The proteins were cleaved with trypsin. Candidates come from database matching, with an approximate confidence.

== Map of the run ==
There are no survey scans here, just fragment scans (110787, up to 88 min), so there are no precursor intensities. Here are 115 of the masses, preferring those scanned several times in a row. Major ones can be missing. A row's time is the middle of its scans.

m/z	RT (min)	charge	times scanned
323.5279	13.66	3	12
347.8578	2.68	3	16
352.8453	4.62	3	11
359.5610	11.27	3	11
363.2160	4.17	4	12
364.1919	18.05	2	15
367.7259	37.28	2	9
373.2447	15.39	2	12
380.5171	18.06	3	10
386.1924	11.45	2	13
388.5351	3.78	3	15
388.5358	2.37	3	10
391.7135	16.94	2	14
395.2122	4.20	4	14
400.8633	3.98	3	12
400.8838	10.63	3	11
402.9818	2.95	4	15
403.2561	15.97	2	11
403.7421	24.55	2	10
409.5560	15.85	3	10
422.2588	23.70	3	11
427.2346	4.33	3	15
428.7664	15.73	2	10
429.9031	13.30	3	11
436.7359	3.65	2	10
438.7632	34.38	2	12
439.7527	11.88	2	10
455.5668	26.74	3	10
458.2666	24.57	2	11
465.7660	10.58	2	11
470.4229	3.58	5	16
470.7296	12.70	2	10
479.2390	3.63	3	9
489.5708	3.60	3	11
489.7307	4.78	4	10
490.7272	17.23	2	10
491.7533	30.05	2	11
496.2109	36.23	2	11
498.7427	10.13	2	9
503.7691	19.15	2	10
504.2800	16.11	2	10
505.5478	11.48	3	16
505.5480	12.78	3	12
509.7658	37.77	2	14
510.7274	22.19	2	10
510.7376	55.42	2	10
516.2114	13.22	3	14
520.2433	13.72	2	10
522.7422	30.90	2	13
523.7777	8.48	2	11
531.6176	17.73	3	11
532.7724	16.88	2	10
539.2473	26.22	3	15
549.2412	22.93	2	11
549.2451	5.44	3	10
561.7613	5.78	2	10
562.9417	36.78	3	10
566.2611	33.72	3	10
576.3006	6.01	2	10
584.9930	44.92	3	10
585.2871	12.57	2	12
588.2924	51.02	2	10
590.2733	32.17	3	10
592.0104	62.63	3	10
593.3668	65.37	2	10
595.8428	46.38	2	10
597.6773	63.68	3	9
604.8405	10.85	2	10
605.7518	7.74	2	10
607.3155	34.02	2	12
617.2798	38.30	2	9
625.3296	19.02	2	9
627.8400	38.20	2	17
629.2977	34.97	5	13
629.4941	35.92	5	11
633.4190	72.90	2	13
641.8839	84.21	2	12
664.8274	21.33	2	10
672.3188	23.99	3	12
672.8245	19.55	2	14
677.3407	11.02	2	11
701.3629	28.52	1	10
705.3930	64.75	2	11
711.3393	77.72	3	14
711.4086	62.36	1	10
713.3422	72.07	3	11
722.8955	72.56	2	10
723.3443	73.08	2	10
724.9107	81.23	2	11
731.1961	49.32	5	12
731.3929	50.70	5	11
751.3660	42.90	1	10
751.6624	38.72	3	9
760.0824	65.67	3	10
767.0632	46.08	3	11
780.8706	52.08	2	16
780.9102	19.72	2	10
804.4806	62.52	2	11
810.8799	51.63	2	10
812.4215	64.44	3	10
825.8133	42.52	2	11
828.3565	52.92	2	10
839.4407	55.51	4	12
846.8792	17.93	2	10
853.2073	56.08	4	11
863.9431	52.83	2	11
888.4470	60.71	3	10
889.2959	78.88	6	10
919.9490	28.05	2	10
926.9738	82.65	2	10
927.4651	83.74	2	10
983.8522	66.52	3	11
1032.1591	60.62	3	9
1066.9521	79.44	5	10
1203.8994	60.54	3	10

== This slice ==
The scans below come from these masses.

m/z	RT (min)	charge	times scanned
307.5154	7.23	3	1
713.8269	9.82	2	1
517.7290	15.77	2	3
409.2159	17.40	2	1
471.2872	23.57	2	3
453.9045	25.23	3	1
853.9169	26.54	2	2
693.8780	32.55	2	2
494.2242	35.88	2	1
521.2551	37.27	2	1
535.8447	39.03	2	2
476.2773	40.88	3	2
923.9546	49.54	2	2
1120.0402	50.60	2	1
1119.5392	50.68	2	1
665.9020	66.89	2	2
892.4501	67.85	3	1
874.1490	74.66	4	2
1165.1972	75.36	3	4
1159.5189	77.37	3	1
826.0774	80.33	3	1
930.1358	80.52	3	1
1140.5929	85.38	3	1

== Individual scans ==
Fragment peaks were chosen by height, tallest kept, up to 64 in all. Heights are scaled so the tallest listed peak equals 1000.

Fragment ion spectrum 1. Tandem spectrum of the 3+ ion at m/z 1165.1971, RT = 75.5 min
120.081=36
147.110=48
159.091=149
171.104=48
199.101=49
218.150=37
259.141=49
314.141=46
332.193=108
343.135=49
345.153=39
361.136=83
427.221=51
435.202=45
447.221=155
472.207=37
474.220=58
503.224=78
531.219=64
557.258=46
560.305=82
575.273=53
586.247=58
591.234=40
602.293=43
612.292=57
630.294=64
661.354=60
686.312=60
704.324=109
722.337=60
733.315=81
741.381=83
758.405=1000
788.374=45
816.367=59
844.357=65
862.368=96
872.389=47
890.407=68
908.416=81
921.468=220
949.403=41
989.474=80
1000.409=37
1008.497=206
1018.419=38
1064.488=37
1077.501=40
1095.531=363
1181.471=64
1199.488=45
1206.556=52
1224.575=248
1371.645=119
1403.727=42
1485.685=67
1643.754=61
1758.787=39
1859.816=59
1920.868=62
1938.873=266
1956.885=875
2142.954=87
Candidates, best first:
1. GSTDITFWVGETGWPTDGTNFESSYPTLDNAK [0.99]
Peak annotations: imm(F) = 120.081, imm(W) = 159.091, y2 = 218.150, y3 = 332.193, int. TGW = 345.153, b4 = 361.136, int. PTLD = 427.221, int. TFW = 435.202, y4 = 447.221, int. PTDGT = 472.207, b5 = 474.220, b6-H2O = 557.258, y5 = 560.305, b6 = 575.273, int. PTDGTN = 586.247, y6 = 661.354, b7-H2O = 704.324, b7 = 722.337, y7-NH3 = 741.381, y7 = 758.405, b8-H2O = 890.407, b8 = 908.416, y8 = 921.468, b9-H2O = 989.474, y9 = 1008.497, y10 = 1095.531, y11-H2O = 1206.556, y11 = 1224.575, y12 = 1371.645, y13 = 1485.685, y15 = 1643.754, y16 = 1758.787, y17 = 1859.816, y18-H2O = 1938.873, y18 = 1956.885, y19 = 2142.954

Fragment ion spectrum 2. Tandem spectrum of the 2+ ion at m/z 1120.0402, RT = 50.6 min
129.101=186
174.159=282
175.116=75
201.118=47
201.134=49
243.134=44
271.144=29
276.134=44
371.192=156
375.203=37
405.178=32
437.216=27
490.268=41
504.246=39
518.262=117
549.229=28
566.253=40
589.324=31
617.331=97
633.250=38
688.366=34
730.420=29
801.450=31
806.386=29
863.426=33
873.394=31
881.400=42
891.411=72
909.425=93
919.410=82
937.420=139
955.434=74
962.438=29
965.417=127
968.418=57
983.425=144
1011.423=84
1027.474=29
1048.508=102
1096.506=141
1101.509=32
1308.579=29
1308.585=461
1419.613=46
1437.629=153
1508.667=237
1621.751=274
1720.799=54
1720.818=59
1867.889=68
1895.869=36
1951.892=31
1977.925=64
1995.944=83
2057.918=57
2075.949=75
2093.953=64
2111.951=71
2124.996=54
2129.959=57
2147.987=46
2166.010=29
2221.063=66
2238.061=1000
Candidates, best first:
1. IEQFVLAEPDKSWEEFDR at M+1 [0.99]
Peak annotations: b2 = 243.134, b3 = 371.192, int. QFV = 375.203, int. EQF = 405.178, y3 = 437.216, a4 = 490.268, int. EQFV = 504.246, b4 = 518.262, y4-NH3 = 549.229, y4 = 566.253, b5 = 617.331, b6 = 730.420, b7 = 801.450, y7 = 968.418, y8 = 1096.506, y10 = 1308.585, y11-H2O = 1419.613, y11 = 1437.629, y12 = 1508.667, y13 = 1621.751, y14 = 1720.818, y15 = 1867.889, y16-H2O = 1977.925, y16 = 1995.944, y17 = 2124.996, parent = 2238.061

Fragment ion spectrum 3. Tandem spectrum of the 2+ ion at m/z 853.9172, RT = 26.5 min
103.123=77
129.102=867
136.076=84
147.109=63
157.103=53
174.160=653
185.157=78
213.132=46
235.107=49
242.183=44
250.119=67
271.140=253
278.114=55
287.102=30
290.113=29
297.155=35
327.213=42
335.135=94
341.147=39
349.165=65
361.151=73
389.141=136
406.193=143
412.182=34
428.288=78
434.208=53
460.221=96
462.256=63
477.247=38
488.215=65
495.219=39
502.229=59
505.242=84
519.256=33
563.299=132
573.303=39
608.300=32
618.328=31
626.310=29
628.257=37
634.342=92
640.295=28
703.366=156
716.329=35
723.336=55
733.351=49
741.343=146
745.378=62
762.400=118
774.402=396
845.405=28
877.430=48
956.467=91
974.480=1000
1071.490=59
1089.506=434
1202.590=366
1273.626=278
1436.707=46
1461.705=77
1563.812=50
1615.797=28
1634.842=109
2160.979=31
Candidates, best first:
1. VGNYALDPDQATLDSK [0.99]
Peak annotations: a2 = 129.102, imm(Y) = 136.076, int. YA = 235.107, int. NY-CO = 250.119, b3 = 271.140, int. NY = 278.114, int. GNY = 335.135, int. PDQ = 341.147, int. PDQA = 412.182, b4 = 434.208, y4 = 462.256, a5 = 477.247, b5-NH3 = 488.215, b5 = 505.242, y5 = 563.299, b6 = 618.328, int. PDQATL = 626.310, y6 = 634.342, b7-NH3 = 716.329, b7 = 733.351, y7-NH3 = 745.378, y7 = 762.400, parent-NH3^2 = 845.405, y8 = 877.430, y9-H2O = 956.467, y9 = 974.480, y10-H2O = 1071.490, y10 = 1089.506, y11 = 1202.590, y12 = 1273.626

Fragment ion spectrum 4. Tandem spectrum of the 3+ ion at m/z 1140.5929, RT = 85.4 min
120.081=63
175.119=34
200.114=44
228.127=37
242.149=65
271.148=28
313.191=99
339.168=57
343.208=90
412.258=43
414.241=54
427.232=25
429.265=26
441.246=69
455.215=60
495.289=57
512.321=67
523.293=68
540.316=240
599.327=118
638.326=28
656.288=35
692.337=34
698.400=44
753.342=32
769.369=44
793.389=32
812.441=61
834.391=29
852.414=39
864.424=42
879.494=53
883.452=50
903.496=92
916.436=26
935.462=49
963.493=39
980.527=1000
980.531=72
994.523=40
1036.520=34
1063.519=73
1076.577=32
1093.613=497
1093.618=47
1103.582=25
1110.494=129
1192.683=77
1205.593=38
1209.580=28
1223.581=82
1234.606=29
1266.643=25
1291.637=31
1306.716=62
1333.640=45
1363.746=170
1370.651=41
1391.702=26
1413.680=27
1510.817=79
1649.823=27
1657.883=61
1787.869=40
Candidates, best first:
1. GALAQVPELDPNSVEEIFFGNVLPANVGQAPAR [0.99]
Peak annotations: imm(F) = 120.081, y1 = 175.119, b3 = 242.149, b4 = 313.191, y3 = 343.208, int. LAQV = 412.258, y4 = 414.241, b5 = 441.246, int. PELD = 455.215, a6 = 512.321, b6-NH3 = 523.293, b6 = 540.316, y6 = 599.327, int. PNSVEE = 656.288, y7 = 698.400, y8 = 812.441, b9 = 879.494, y10-NH3 = 963.493, y10 = 980.527, b10 = 994.523, y11-NH3 = 1076.577, y11 = 1093.613, y12 = 1192.683, y13 = 1306.716, y14 = 1363.746, y15 = 1510.817, y16 = 1657.883

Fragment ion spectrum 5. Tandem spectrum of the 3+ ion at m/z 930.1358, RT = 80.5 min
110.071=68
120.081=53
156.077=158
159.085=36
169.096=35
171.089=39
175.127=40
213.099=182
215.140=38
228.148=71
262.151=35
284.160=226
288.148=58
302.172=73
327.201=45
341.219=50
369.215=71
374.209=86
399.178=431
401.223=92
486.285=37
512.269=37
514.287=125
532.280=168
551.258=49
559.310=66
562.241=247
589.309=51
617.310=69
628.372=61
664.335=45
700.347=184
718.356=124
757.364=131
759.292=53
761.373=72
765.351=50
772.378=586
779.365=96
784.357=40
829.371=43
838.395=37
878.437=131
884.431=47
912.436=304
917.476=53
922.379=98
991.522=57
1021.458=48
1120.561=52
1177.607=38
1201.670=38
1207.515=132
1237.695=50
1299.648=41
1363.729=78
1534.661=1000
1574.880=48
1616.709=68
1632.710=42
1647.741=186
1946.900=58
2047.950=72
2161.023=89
Candidates, best first:
1. STLINVLTGELLPTEGEVYTHENCR [0.90]
Peak annotations: imm(H) = 110.071, b3-H2O = 284.160, b3 = 302.172, int. INV = 327.201, int. LIN = 341.219, b5-NH3 = 512.269, b6 = 628.372, y7 = 922.379, y8 = 1021.458, y10 = 1207.515, b12-NH3 = 1237.695, y13 = 1534.661, y14 = 1647.741, y17 = 1946.900, y18 = 2047.950, y19 = 2161.023

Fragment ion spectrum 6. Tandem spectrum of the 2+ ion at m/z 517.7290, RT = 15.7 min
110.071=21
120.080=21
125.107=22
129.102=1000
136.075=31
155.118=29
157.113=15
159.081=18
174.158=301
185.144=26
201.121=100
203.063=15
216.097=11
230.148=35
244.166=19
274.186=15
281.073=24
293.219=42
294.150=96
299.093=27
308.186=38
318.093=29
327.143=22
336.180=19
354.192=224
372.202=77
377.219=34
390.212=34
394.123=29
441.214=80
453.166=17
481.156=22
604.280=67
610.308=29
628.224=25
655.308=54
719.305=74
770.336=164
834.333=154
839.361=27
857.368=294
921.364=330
Candidates, best first:
1. LSDDYFM[Oxidation]K [0.99]
Peak annotations: imm(F) = 120.080, y1-H2O = 129.102, imm(Y) = 136.075, b2 = 201.121, y2-CH4SO = 230.148, y2 = 294.150, int. SDD = 318.093, y3-CH4SO = 377.219, int. DDY = 394.123, y3 = 441.214, int. SDDY = 481.156, y4 = 604.280, y5-CH4SO = 655.308, y5 = 719.305, y6-CH4SO = 770.336, y6 = 834.333, y7-CH4SO = 857.368, y7 = 921.364

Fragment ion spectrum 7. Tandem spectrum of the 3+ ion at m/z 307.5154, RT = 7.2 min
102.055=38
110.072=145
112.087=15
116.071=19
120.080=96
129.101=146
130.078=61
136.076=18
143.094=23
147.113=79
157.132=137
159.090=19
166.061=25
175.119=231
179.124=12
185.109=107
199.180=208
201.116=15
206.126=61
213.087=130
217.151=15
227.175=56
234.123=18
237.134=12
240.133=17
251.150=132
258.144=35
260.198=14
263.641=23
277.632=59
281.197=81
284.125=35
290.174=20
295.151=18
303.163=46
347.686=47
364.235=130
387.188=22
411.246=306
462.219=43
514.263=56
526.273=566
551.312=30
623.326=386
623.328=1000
Candidates, best first:
1. LLAPDVHR [0.99]
Peak annotations: imm(H) = 110.072, imm(R-NH3) = 112.087, y1 = 175.119, a2 = 199.180, y3^2 = 206.126, int. PD = 213.087, b2 = 227.175, int. VH = 237.134, y4^2 = 263.641, int. APD = 284.125, y2-NH3 = 295.151, y5-H2O^2 = 303.163, y6^2 = 347.686, y3 = 411.246, y4 = 526.273, y5 = 623.326

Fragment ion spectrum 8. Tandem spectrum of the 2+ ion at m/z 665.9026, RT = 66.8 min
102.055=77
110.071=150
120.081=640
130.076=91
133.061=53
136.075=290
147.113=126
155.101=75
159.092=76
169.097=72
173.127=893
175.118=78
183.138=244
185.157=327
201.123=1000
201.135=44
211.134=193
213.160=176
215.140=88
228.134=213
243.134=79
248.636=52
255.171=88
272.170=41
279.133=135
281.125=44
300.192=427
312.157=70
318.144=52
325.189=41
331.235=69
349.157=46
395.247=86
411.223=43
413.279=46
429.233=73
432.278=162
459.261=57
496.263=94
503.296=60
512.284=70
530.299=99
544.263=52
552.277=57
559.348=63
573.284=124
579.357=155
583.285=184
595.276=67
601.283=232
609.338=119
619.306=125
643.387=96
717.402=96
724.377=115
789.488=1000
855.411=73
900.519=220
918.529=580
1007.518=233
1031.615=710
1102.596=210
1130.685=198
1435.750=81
Candidates, best first:
1. SLVIEPIFTALK [0.99]
Peak annotations: imm(E) = 102.055, imm(F) = 120.081, y1 = 147.113, a2 = 173.127, b2 = 201.123, int. LV = 213.160, int. IE-CO = 215.140, int. IE = 243.134, b3 = 300.192, y3 = 331.235, y7^2 = 395.247, b4 = 413.279, y4 = 432.278, int. PIFT = 459.261, int. PIFTA = 530.299, y5 = 579.357, y7 = 789.488, y8-H2O = 900.519, y8 = 918.529, y9 = 1031.615, y10 = 1130.685

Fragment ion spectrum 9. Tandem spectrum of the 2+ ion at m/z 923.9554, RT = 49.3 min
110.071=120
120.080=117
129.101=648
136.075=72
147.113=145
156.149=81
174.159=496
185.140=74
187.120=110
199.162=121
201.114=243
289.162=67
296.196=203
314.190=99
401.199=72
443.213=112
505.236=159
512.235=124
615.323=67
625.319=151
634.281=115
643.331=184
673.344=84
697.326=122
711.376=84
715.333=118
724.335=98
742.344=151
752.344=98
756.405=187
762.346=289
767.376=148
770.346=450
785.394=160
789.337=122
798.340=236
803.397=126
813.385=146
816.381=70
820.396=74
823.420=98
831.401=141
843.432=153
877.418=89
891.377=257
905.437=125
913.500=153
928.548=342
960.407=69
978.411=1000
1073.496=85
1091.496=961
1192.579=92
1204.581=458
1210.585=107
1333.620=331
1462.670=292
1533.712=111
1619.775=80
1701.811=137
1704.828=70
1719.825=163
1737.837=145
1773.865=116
Candidates, best first:
1. LSLAEEILSEQESENR [0.99]
Peak annotations: y2 = 289.162, b3-H2O = 296.196, int. LAEE = 443.213, y4 = 505.236, b6-H2O = 625.319, y5 = 634.281, b6 = 643.331, b7 = 756.405, y6 = 762.346, y7 = 891.377, y8-H2O = 960.407, y8 = 978.411, y9-H2O = 1073.496, y9 = 1091.496, y10 = 1204.581, y11 = 1333.620, y12 = 1462.670, y13 = 1533.712

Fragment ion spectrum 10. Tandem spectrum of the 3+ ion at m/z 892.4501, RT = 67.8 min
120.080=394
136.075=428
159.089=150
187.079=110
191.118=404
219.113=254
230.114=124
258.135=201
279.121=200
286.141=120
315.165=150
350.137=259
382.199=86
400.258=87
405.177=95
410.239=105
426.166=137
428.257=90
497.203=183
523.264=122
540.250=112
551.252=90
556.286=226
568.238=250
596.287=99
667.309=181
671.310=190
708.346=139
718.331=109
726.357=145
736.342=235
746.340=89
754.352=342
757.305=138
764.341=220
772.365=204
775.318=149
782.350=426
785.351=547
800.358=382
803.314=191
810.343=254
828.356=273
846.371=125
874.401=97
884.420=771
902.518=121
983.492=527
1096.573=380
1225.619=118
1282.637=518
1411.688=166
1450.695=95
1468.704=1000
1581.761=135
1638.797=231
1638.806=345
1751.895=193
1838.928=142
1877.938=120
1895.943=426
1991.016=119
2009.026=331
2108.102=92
Candidates, best first:
1. AFYDAVLGSIGIGEGELVVNDSGHQK [0.99]
Peak annotations: imm(F) = 120.080, imm(Y) = 136.075, a2 = 191.118, b2 = 219.113, int. DAV = 286.141, int. GSIG = 315.165, int. YDA = 350.137, int. FYD = 426.166, b4 = 497.203, y5 = 556.286, b5 = 568.238, b6 = 667.309, y6 = 671.310, y7 = 785.351, y8 = 884.420, y9 = 983.492, y10 = 1096.573, y11 = 1225.619, y12 = 1282.637, y13 = 1411.688, y14 = 1468.704, y16 = 1638.806, y17 = 1751.895, y18 = 1838.928, y19-H2O = 1877.938, y19 = 1895.943, y20-H2O = 1991.016, y20 = 2009.026, y21 = 2108.102

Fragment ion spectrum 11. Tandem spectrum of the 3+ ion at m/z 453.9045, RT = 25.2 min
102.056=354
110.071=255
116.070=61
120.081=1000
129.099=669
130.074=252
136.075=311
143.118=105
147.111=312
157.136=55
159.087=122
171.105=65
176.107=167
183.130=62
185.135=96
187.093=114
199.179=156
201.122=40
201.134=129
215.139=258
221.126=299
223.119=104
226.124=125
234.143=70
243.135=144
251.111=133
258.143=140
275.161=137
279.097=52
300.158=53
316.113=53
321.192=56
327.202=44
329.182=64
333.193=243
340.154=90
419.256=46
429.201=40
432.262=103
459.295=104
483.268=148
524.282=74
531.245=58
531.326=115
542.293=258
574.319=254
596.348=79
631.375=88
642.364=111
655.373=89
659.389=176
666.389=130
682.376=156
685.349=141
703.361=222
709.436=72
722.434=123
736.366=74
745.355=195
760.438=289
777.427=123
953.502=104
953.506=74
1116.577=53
Candidates, best first:
1. LEYDELIHQAK at M+1 [0.95]
Peak annotations: imm(E) = 102.056, imm(H) = 110.071, imm(Y) = 136.075, y1 = 147.111, y2-NH3 = 201.122, a2 = 215.139, b2 = 243.135, y3-NH3 = 329.182, y4 = 483.268, y5 = 596.348, y6 = 709.436, y8 = 953.506, y9 = 1116.577

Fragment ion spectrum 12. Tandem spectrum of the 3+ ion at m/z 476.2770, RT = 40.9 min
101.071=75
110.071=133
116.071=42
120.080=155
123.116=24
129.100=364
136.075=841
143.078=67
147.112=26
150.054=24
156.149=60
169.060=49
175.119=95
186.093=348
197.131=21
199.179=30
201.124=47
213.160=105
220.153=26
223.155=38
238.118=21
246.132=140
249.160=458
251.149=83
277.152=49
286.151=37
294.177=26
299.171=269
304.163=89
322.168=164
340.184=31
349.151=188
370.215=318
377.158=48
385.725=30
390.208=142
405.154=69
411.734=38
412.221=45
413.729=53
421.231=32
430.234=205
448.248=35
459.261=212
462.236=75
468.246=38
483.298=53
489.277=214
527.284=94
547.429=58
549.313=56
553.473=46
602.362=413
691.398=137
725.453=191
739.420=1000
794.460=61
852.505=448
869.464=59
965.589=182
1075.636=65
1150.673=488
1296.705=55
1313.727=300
Candidates, best first:
1. LYGQLIHLVSQR [0.99]
Peak annotations: imm(Q) = 101.071, imm(H) = 110.071, imm(Y) = 136.075, y1 = 175.119, int. LV = 213.160, int. IH-CO = 223.155, a2 = 249.160, int. IH = 251.149, b2 = 277.152, y2-NH3 = 286.151, int. GQL = 299.171, int. YGQ = 349.151, y6^2 = 370.215, y3 = 390.208, b4 = 462.236, y8^2 = 483.298, y4 = 489.277, y5 = 602.362, y6 = 739.420, y7 = 852.505, y8 = 965.589, y9-H2O = 1075.636, y10 = 1150.673, y11-NH3 = 1296.705, y11 = 1313.727

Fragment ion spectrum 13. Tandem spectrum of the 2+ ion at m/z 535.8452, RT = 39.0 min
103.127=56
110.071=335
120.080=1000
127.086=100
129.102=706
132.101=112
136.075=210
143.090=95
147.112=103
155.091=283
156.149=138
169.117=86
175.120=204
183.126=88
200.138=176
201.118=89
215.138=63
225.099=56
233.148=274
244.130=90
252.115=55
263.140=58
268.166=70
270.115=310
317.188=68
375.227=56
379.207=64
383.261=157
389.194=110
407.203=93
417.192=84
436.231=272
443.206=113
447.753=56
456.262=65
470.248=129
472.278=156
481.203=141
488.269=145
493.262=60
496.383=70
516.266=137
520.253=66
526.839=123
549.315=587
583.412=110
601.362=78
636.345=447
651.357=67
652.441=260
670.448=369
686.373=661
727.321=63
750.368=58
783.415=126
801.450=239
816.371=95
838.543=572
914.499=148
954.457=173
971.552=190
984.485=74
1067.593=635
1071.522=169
Candidates, best first: no confident match

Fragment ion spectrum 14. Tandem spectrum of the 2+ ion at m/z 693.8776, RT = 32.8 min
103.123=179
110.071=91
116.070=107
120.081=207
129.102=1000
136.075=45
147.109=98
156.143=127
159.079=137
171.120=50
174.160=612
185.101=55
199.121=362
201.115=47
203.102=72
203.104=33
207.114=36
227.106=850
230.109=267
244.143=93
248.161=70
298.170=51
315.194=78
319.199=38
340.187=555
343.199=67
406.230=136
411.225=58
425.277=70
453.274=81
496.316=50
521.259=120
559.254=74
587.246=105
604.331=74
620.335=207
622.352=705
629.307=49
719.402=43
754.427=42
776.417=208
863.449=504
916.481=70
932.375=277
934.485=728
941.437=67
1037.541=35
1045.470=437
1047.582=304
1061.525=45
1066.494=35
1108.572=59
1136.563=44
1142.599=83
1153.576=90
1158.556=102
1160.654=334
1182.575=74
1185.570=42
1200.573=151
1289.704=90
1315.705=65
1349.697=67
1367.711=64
Candidates, best first:
1. PELLASGVVDSATK [0.99]
Peak annotations: y1-H2O = 129.102, b2 = 227.106, y2 = 248.161, y3 = 319.199, b3 = 340.187, int. SGVV = 343.199, y4 = 406.230, a4 = 425.277, b4 = 453.274, y5 = 521.259, y6 = 620.335, y7 = 719.402, y8 = 776.417, y9 = 863.449, y10-H2O = 916.481, y10 = 934.485, y11 = 1047.582, y12 = 1160.654, y13 = 1289.704

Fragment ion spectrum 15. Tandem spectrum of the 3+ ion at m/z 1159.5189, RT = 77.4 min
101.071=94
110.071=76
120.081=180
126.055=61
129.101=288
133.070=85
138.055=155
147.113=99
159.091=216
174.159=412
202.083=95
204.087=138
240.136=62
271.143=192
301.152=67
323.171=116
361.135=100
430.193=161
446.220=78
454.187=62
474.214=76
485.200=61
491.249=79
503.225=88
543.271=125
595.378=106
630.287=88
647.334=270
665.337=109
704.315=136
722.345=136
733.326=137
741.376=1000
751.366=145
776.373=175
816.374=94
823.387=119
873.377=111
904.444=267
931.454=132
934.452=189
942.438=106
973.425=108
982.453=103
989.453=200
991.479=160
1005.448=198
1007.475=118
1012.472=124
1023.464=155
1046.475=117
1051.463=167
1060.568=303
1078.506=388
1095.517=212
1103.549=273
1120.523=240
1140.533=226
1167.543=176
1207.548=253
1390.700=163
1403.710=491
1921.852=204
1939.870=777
Candidates, best first:
1. GSTDITFWVGETGWPTDGTNFESSYPTLDN[Ammonia-loss]AK [0.40]
Peak annotations: imm(F) = 120.081, y1-H2O = 129.101, y1 = 147.113, imm(W) = 159.091, b4 = 361.135, y4 = 430.193, b5 = 474.214, y5 = 543.271, b7-H2O = 704.315, b7 = 722.345, y7 = 741.376, y8 = 904.444, y9 = 991.479, b9 = 1007.475, b10-H2O = 1046.475, y10 = 1078.506, y11 = 1207.548, y18-H2O = 1921.852, y18 = 1939.870

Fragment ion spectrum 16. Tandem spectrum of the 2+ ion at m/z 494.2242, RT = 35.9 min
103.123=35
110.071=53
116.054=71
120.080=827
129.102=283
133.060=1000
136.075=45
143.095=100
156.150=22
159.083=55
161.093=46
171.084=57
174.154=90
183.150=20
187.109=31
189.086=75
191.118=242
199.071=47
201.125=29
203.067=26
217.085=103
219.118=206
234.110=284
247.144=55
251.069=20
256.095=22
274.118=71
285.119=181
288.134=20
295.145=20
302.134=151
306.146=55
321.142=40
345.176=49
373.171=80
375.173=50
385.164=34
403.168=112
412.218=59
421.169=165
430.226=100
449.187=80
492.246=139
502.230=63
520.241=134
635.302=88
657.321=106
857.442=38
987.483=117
Candidates, best first:
1. FASDVFSTN [0.99]
Peak annotations: imm(F) = 120.080, y1 = 133.060, int. ST-CO = 161.093, int. ST = 189.086, a2 = 191.118, int. SD = 203.067, y2-NH3 = 217.085, y2 = 234.110, int. VF = 247.144, b3-H2O = 288.134, int. SDV = 302.134, b3 = 306.146, y3 = 321.142, int. ASDV = 373.171, b4-H2O = 403.168, b4 = 421.169, a5 = 492.246, b5-H2O = 502.230, b5 = 520.241

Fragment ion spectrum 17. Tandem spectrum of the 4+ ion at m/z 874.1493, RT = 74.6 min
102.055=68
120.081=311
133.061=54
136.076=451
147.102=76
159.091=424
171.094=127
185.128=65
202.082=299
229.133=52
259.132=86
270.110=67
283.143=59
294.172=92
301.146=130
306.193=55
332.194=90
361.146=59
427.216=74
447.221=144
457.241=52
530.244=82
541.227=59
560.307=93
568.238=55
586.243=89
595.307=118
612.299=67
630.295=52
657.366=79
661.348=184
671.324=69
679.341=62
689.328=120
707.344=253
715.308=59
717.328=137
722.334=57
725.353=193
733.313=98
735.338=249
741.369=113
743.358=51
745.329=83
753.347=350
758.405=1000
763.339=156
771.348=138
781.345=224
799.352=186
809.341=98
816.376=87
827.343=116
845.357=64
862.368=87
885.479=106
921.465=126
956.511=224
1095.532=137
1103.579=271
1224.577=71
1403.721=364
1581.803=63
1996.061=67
Same neutral mass as scan 1, at another charge. Shared peaks include scan 1's y3, y4, y5, y6, y7, y8, y10 and y11.
Candidates, best first:
1. GSTDITFWVGETGWPTDGTNFESSYPTLDNAK [0.90]
Peak annotations: imm(E) = 102.055, imm(F) = 120.081, imm(Y) = 136.076, imm(W) = 159.091, y3 = 332.194, int. PTLD = 427.216, y4 = 447.221, y5 = 560.307, int. PTLDNA = 612.299, y6 = 661.348, b7 = 722.334, y7-NH3 = 741.369, y13^2 = 743.358, y7 = 758.405, y8 = 921.465, y10 = 1095.532, y11 = 1224.577

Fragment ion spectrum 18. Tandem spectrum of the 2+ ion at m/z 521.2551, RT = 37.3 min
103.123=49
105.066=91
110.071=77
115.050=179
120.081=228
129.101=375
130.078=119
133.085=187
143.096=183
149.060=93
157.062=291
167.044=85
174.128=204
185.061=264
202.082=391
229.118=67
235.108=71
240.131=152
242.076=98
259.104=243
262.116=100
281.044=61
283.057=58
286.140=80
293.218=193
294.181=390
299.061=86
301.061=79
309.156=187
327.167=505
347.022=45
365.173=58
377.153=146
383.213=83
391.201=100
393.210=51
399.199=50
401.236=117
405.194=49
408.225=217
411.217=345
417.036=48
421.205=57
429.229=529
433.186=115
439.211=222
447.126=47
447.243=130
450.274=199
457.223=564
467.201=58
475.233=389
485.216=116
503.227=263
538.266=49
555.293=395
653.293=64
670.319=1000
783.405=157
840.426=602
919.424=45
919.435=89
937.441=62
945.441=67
Candidates, best first:
1. SNGLDFNFK [0.99]
Peak annotations: imm(F) = 120.081, y1-H2O = 129.101, b2 = 202.082, b3-NH3 = 242.076, b3 = 259.104, int. GLD = 286.140, y2 = 294.181, y3-NH3 = 391.201, y3 = 408.225, y4-NH3 = 538.266, y4 = 555.293, y5-NH3 = 653.293, y5 = 670.319, y6 = 783.405, y7 = 840.426, y8-NH3 = 937.441

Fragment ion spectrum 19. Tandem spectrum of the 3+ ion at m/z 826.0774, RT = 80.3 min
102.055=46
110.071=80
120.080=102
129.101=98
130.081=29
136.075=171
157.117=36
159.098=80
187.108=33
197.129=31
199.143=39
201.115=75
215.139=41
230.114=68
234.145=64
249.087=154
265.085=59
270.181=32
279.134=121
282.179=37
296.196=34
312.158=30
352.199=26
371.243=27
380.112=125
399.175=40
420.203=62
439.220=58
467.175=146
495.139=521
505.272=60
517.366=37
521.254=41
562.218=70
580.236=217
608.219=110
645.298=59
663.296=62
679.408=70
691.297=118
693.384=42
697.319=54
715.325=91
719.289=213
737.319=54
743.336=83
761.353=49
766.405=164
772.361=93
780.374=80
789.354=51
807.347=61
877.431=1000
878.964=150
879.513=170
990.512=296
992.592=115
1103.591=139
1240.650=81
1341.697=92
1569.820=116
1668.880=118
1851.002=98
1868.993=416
Candidates, best first:
1. IC[Trioxidation]DDILSVLDTHLIPSATTGESK [0.90]
Peak annotations: imm(E) = 102.055, imm(H) = 110.071, y1-H2O = 129.101, int. SV = 187.108, y2 = 234.145, b2 = 265.085, int. THL = 352.199, b3 = 380.112, y4 = 420.203, y9^2 = 439.220, b4 = 495.139, y5 = 521.254, b5 = 608.219, y8 = 780.374, y9 = 877.431, y10 = 990.512, y11 = 1103.591, y12 = 1240.650, y13 = 1341.697, y15 = 1569.820, y16 = 1668.880, y18-H2O = 1851.002, y18 = 1868.993

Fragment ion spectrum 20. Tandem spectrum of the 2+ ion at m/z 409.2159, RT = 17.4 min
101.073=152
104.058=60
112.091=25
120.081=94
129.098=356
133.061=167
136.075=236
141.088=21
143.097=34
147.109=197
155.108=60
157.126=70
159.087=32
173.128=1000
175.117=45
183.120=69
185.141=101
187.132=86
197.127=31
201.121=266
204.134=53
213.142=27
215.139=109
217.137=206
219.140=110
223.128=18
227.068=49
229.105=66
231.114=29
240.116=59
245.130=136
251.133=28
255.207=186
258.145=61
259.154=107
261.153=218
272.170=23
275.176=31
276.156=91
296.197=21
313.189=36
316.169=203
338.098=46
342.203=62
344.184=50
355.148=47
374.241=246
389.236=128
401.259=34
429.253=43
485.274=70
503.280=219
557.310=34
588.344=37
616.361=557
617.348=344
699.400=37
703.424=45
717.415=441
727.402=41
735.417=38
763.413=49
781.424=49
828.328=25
Candidates, best first:
1. MIAIQQN [0.55]
Peak annotations: y1 = 133.061, a2 = 217.137, b2 = 245.130, b3 = 316.169, a4 = 401.259, b4 = 429.253, b5 = 557.310

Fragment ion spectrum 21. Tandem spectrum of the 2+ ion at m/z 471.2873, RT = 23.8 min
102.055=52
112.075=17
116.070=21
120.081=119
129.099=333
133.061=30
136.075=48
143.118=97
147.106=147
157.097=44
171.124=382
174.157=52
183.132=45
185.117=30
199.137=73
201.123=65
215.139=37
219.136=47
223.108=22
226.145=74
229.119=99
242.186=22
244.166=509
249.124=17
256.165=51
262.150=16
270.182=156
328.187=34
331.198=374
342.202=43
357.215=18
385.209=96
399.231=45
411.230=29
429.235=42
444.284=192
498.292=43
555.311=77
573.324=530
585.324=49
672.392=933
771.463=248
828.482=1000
Candidates, best first:
1. LGVVEISPK [0.80]
2. IGVVEISPK [0.20]
I/L variants: identical fragment masses.
Peak annotations (top candidate): imm(E) = 102.055, a2 = 143.118, int. GV = 157.097, int. IS = 201.123, int. VE = 229.119, a3 = 242.186, y2 = 244.166, int. GVV = 256.165, b3 = 270.182, y6-NH3^2 = 328.187, y3 = 331.198, int. VEI = 342.202, int. GVVE = 385.209, int. VEIS = 429.235, y4 = 444.284, b5 = 498.292, y5-H2O = 555.311, y5 = 573.324, y6 = 672.392, y7 = 771.463, y8 = 828.482

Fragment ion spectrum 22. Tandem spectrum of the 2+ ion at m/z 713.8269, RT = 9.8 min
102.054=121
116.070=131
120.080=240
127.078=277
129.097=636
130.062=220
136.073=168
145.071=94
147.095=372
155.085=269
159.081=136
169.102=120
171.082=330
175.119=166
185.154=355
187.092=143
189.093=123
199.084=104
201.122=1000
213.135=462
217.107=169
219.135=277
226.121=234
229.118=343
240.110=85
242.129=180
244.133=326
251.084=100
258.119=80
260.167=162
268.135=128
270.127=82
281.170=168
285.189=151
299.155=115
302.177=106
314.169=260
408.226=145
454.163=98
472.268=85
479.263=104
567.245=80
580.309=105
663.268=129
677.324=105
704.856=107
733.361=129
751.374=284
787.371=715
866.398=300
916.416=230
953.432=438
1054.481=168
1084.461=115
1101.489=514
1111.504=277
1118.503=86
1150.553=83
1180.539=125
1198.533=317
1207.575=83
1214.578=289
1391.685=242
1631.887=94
Candidates, best first:
1. DLSGTSDGNTANFK [0.99]
Peak annotations: imm(F) = 120.080, a2 = 201.122, b2 = 229.118, y3 = 408.226, y4 = 479.263, y5 = 580.309, y6-NH3 = 677.324, y7-H2O = 733.361, y7 = 751.374, y8 = 866.398, y9 = 953.432, y10 = 1054.481, y11 = 1111.504, y12 = 1198.533

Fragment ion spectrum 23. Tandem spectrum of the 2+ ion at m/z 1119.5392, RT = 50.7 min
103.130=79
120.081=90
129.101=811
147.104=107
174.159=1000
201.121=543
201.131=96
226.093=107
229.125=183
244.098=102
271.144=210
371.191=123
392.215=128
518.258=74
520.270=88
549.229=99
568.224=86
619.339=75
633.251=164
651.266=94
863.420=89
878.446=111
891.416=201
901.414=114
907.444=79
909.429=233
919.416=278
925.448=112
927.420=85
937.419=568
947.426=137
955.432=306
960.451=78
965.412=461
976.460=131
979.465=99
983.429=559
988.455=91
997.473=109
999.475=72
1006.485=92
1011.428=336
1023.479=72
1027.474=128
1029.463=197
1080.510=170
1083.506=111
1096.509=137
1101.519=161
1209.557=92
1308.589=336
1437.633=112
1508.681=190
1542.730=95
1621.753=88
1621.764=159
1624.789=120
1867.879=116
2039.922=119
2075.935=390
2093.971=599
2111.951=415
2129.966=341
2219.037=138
Candidates, best first:
1. IEQFVLAEPDKSWEEFDR [0.90]
Peak annotations: imm(F) = 120.081, b3 = 371.191, b4 = 518.258, y4-NH3 = 549.229, y15-H2O^2 = 925.448, b17-H2O^2 = 1023.479, y8 = 1096.509, y10 = 1308.589, y11 = 1437.633, y12 = 1508.681, y13 = 1621.753, y15 = 1867.879

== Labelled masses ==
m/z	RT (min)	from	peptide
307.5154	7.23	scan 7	LLAPDVHR
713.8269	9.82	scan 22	DLSGTSDGNTANFK
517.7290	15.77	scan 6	LSDDYFM[Oxidation]K
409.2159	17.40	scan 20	MIAIQQN (uncertain)
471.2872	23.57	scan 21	LGVVEISPK (I or L uncertain)
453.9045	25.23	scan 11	LEYDELIHQAK at M+1
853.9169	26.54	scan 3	VGNYALDPDQATLDSK
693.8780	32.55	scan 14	PELLASGVVDSATK
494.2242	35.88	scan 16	FASDVFSTN
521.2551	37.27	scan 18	SNGLDFNFK
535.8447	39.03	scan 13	unlabelled
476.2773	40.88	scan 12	LYGQLIHLVSQR
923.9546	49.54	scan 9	LSLAEEILSEQESENR
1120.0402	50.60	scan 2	IEQFVLAEPDKSWEEFDR at M+1
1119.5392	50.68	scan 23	IEQFVLAEPDKSWEEFDR
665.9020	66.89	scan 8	SLVIEPIFTALK
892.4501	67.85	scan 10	AFYDAVLGSIGIGEGELVVNDSGHQK
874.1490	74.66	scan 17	GSTDITFWVGETGWPTDGTNFESSYPTLDNAK
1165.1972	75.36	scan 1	GSTDITFWVGETGWPTDGTNFESSYPTLDNAK
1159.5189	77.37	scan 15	GSTDITFWVGETGWPTDGTNFESSYPTLDN[Ammonia-loss]AK (only a guess)
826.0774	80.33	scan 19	IC[Trioxidation]DDILSVLDTHLIPSATTGESK
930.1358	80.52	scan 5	STLINVLTGELLPTEGEVYTHENCR
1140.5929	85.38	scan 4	GALAQVPELDPNSVEEIFFGNVLPANVGQAPAR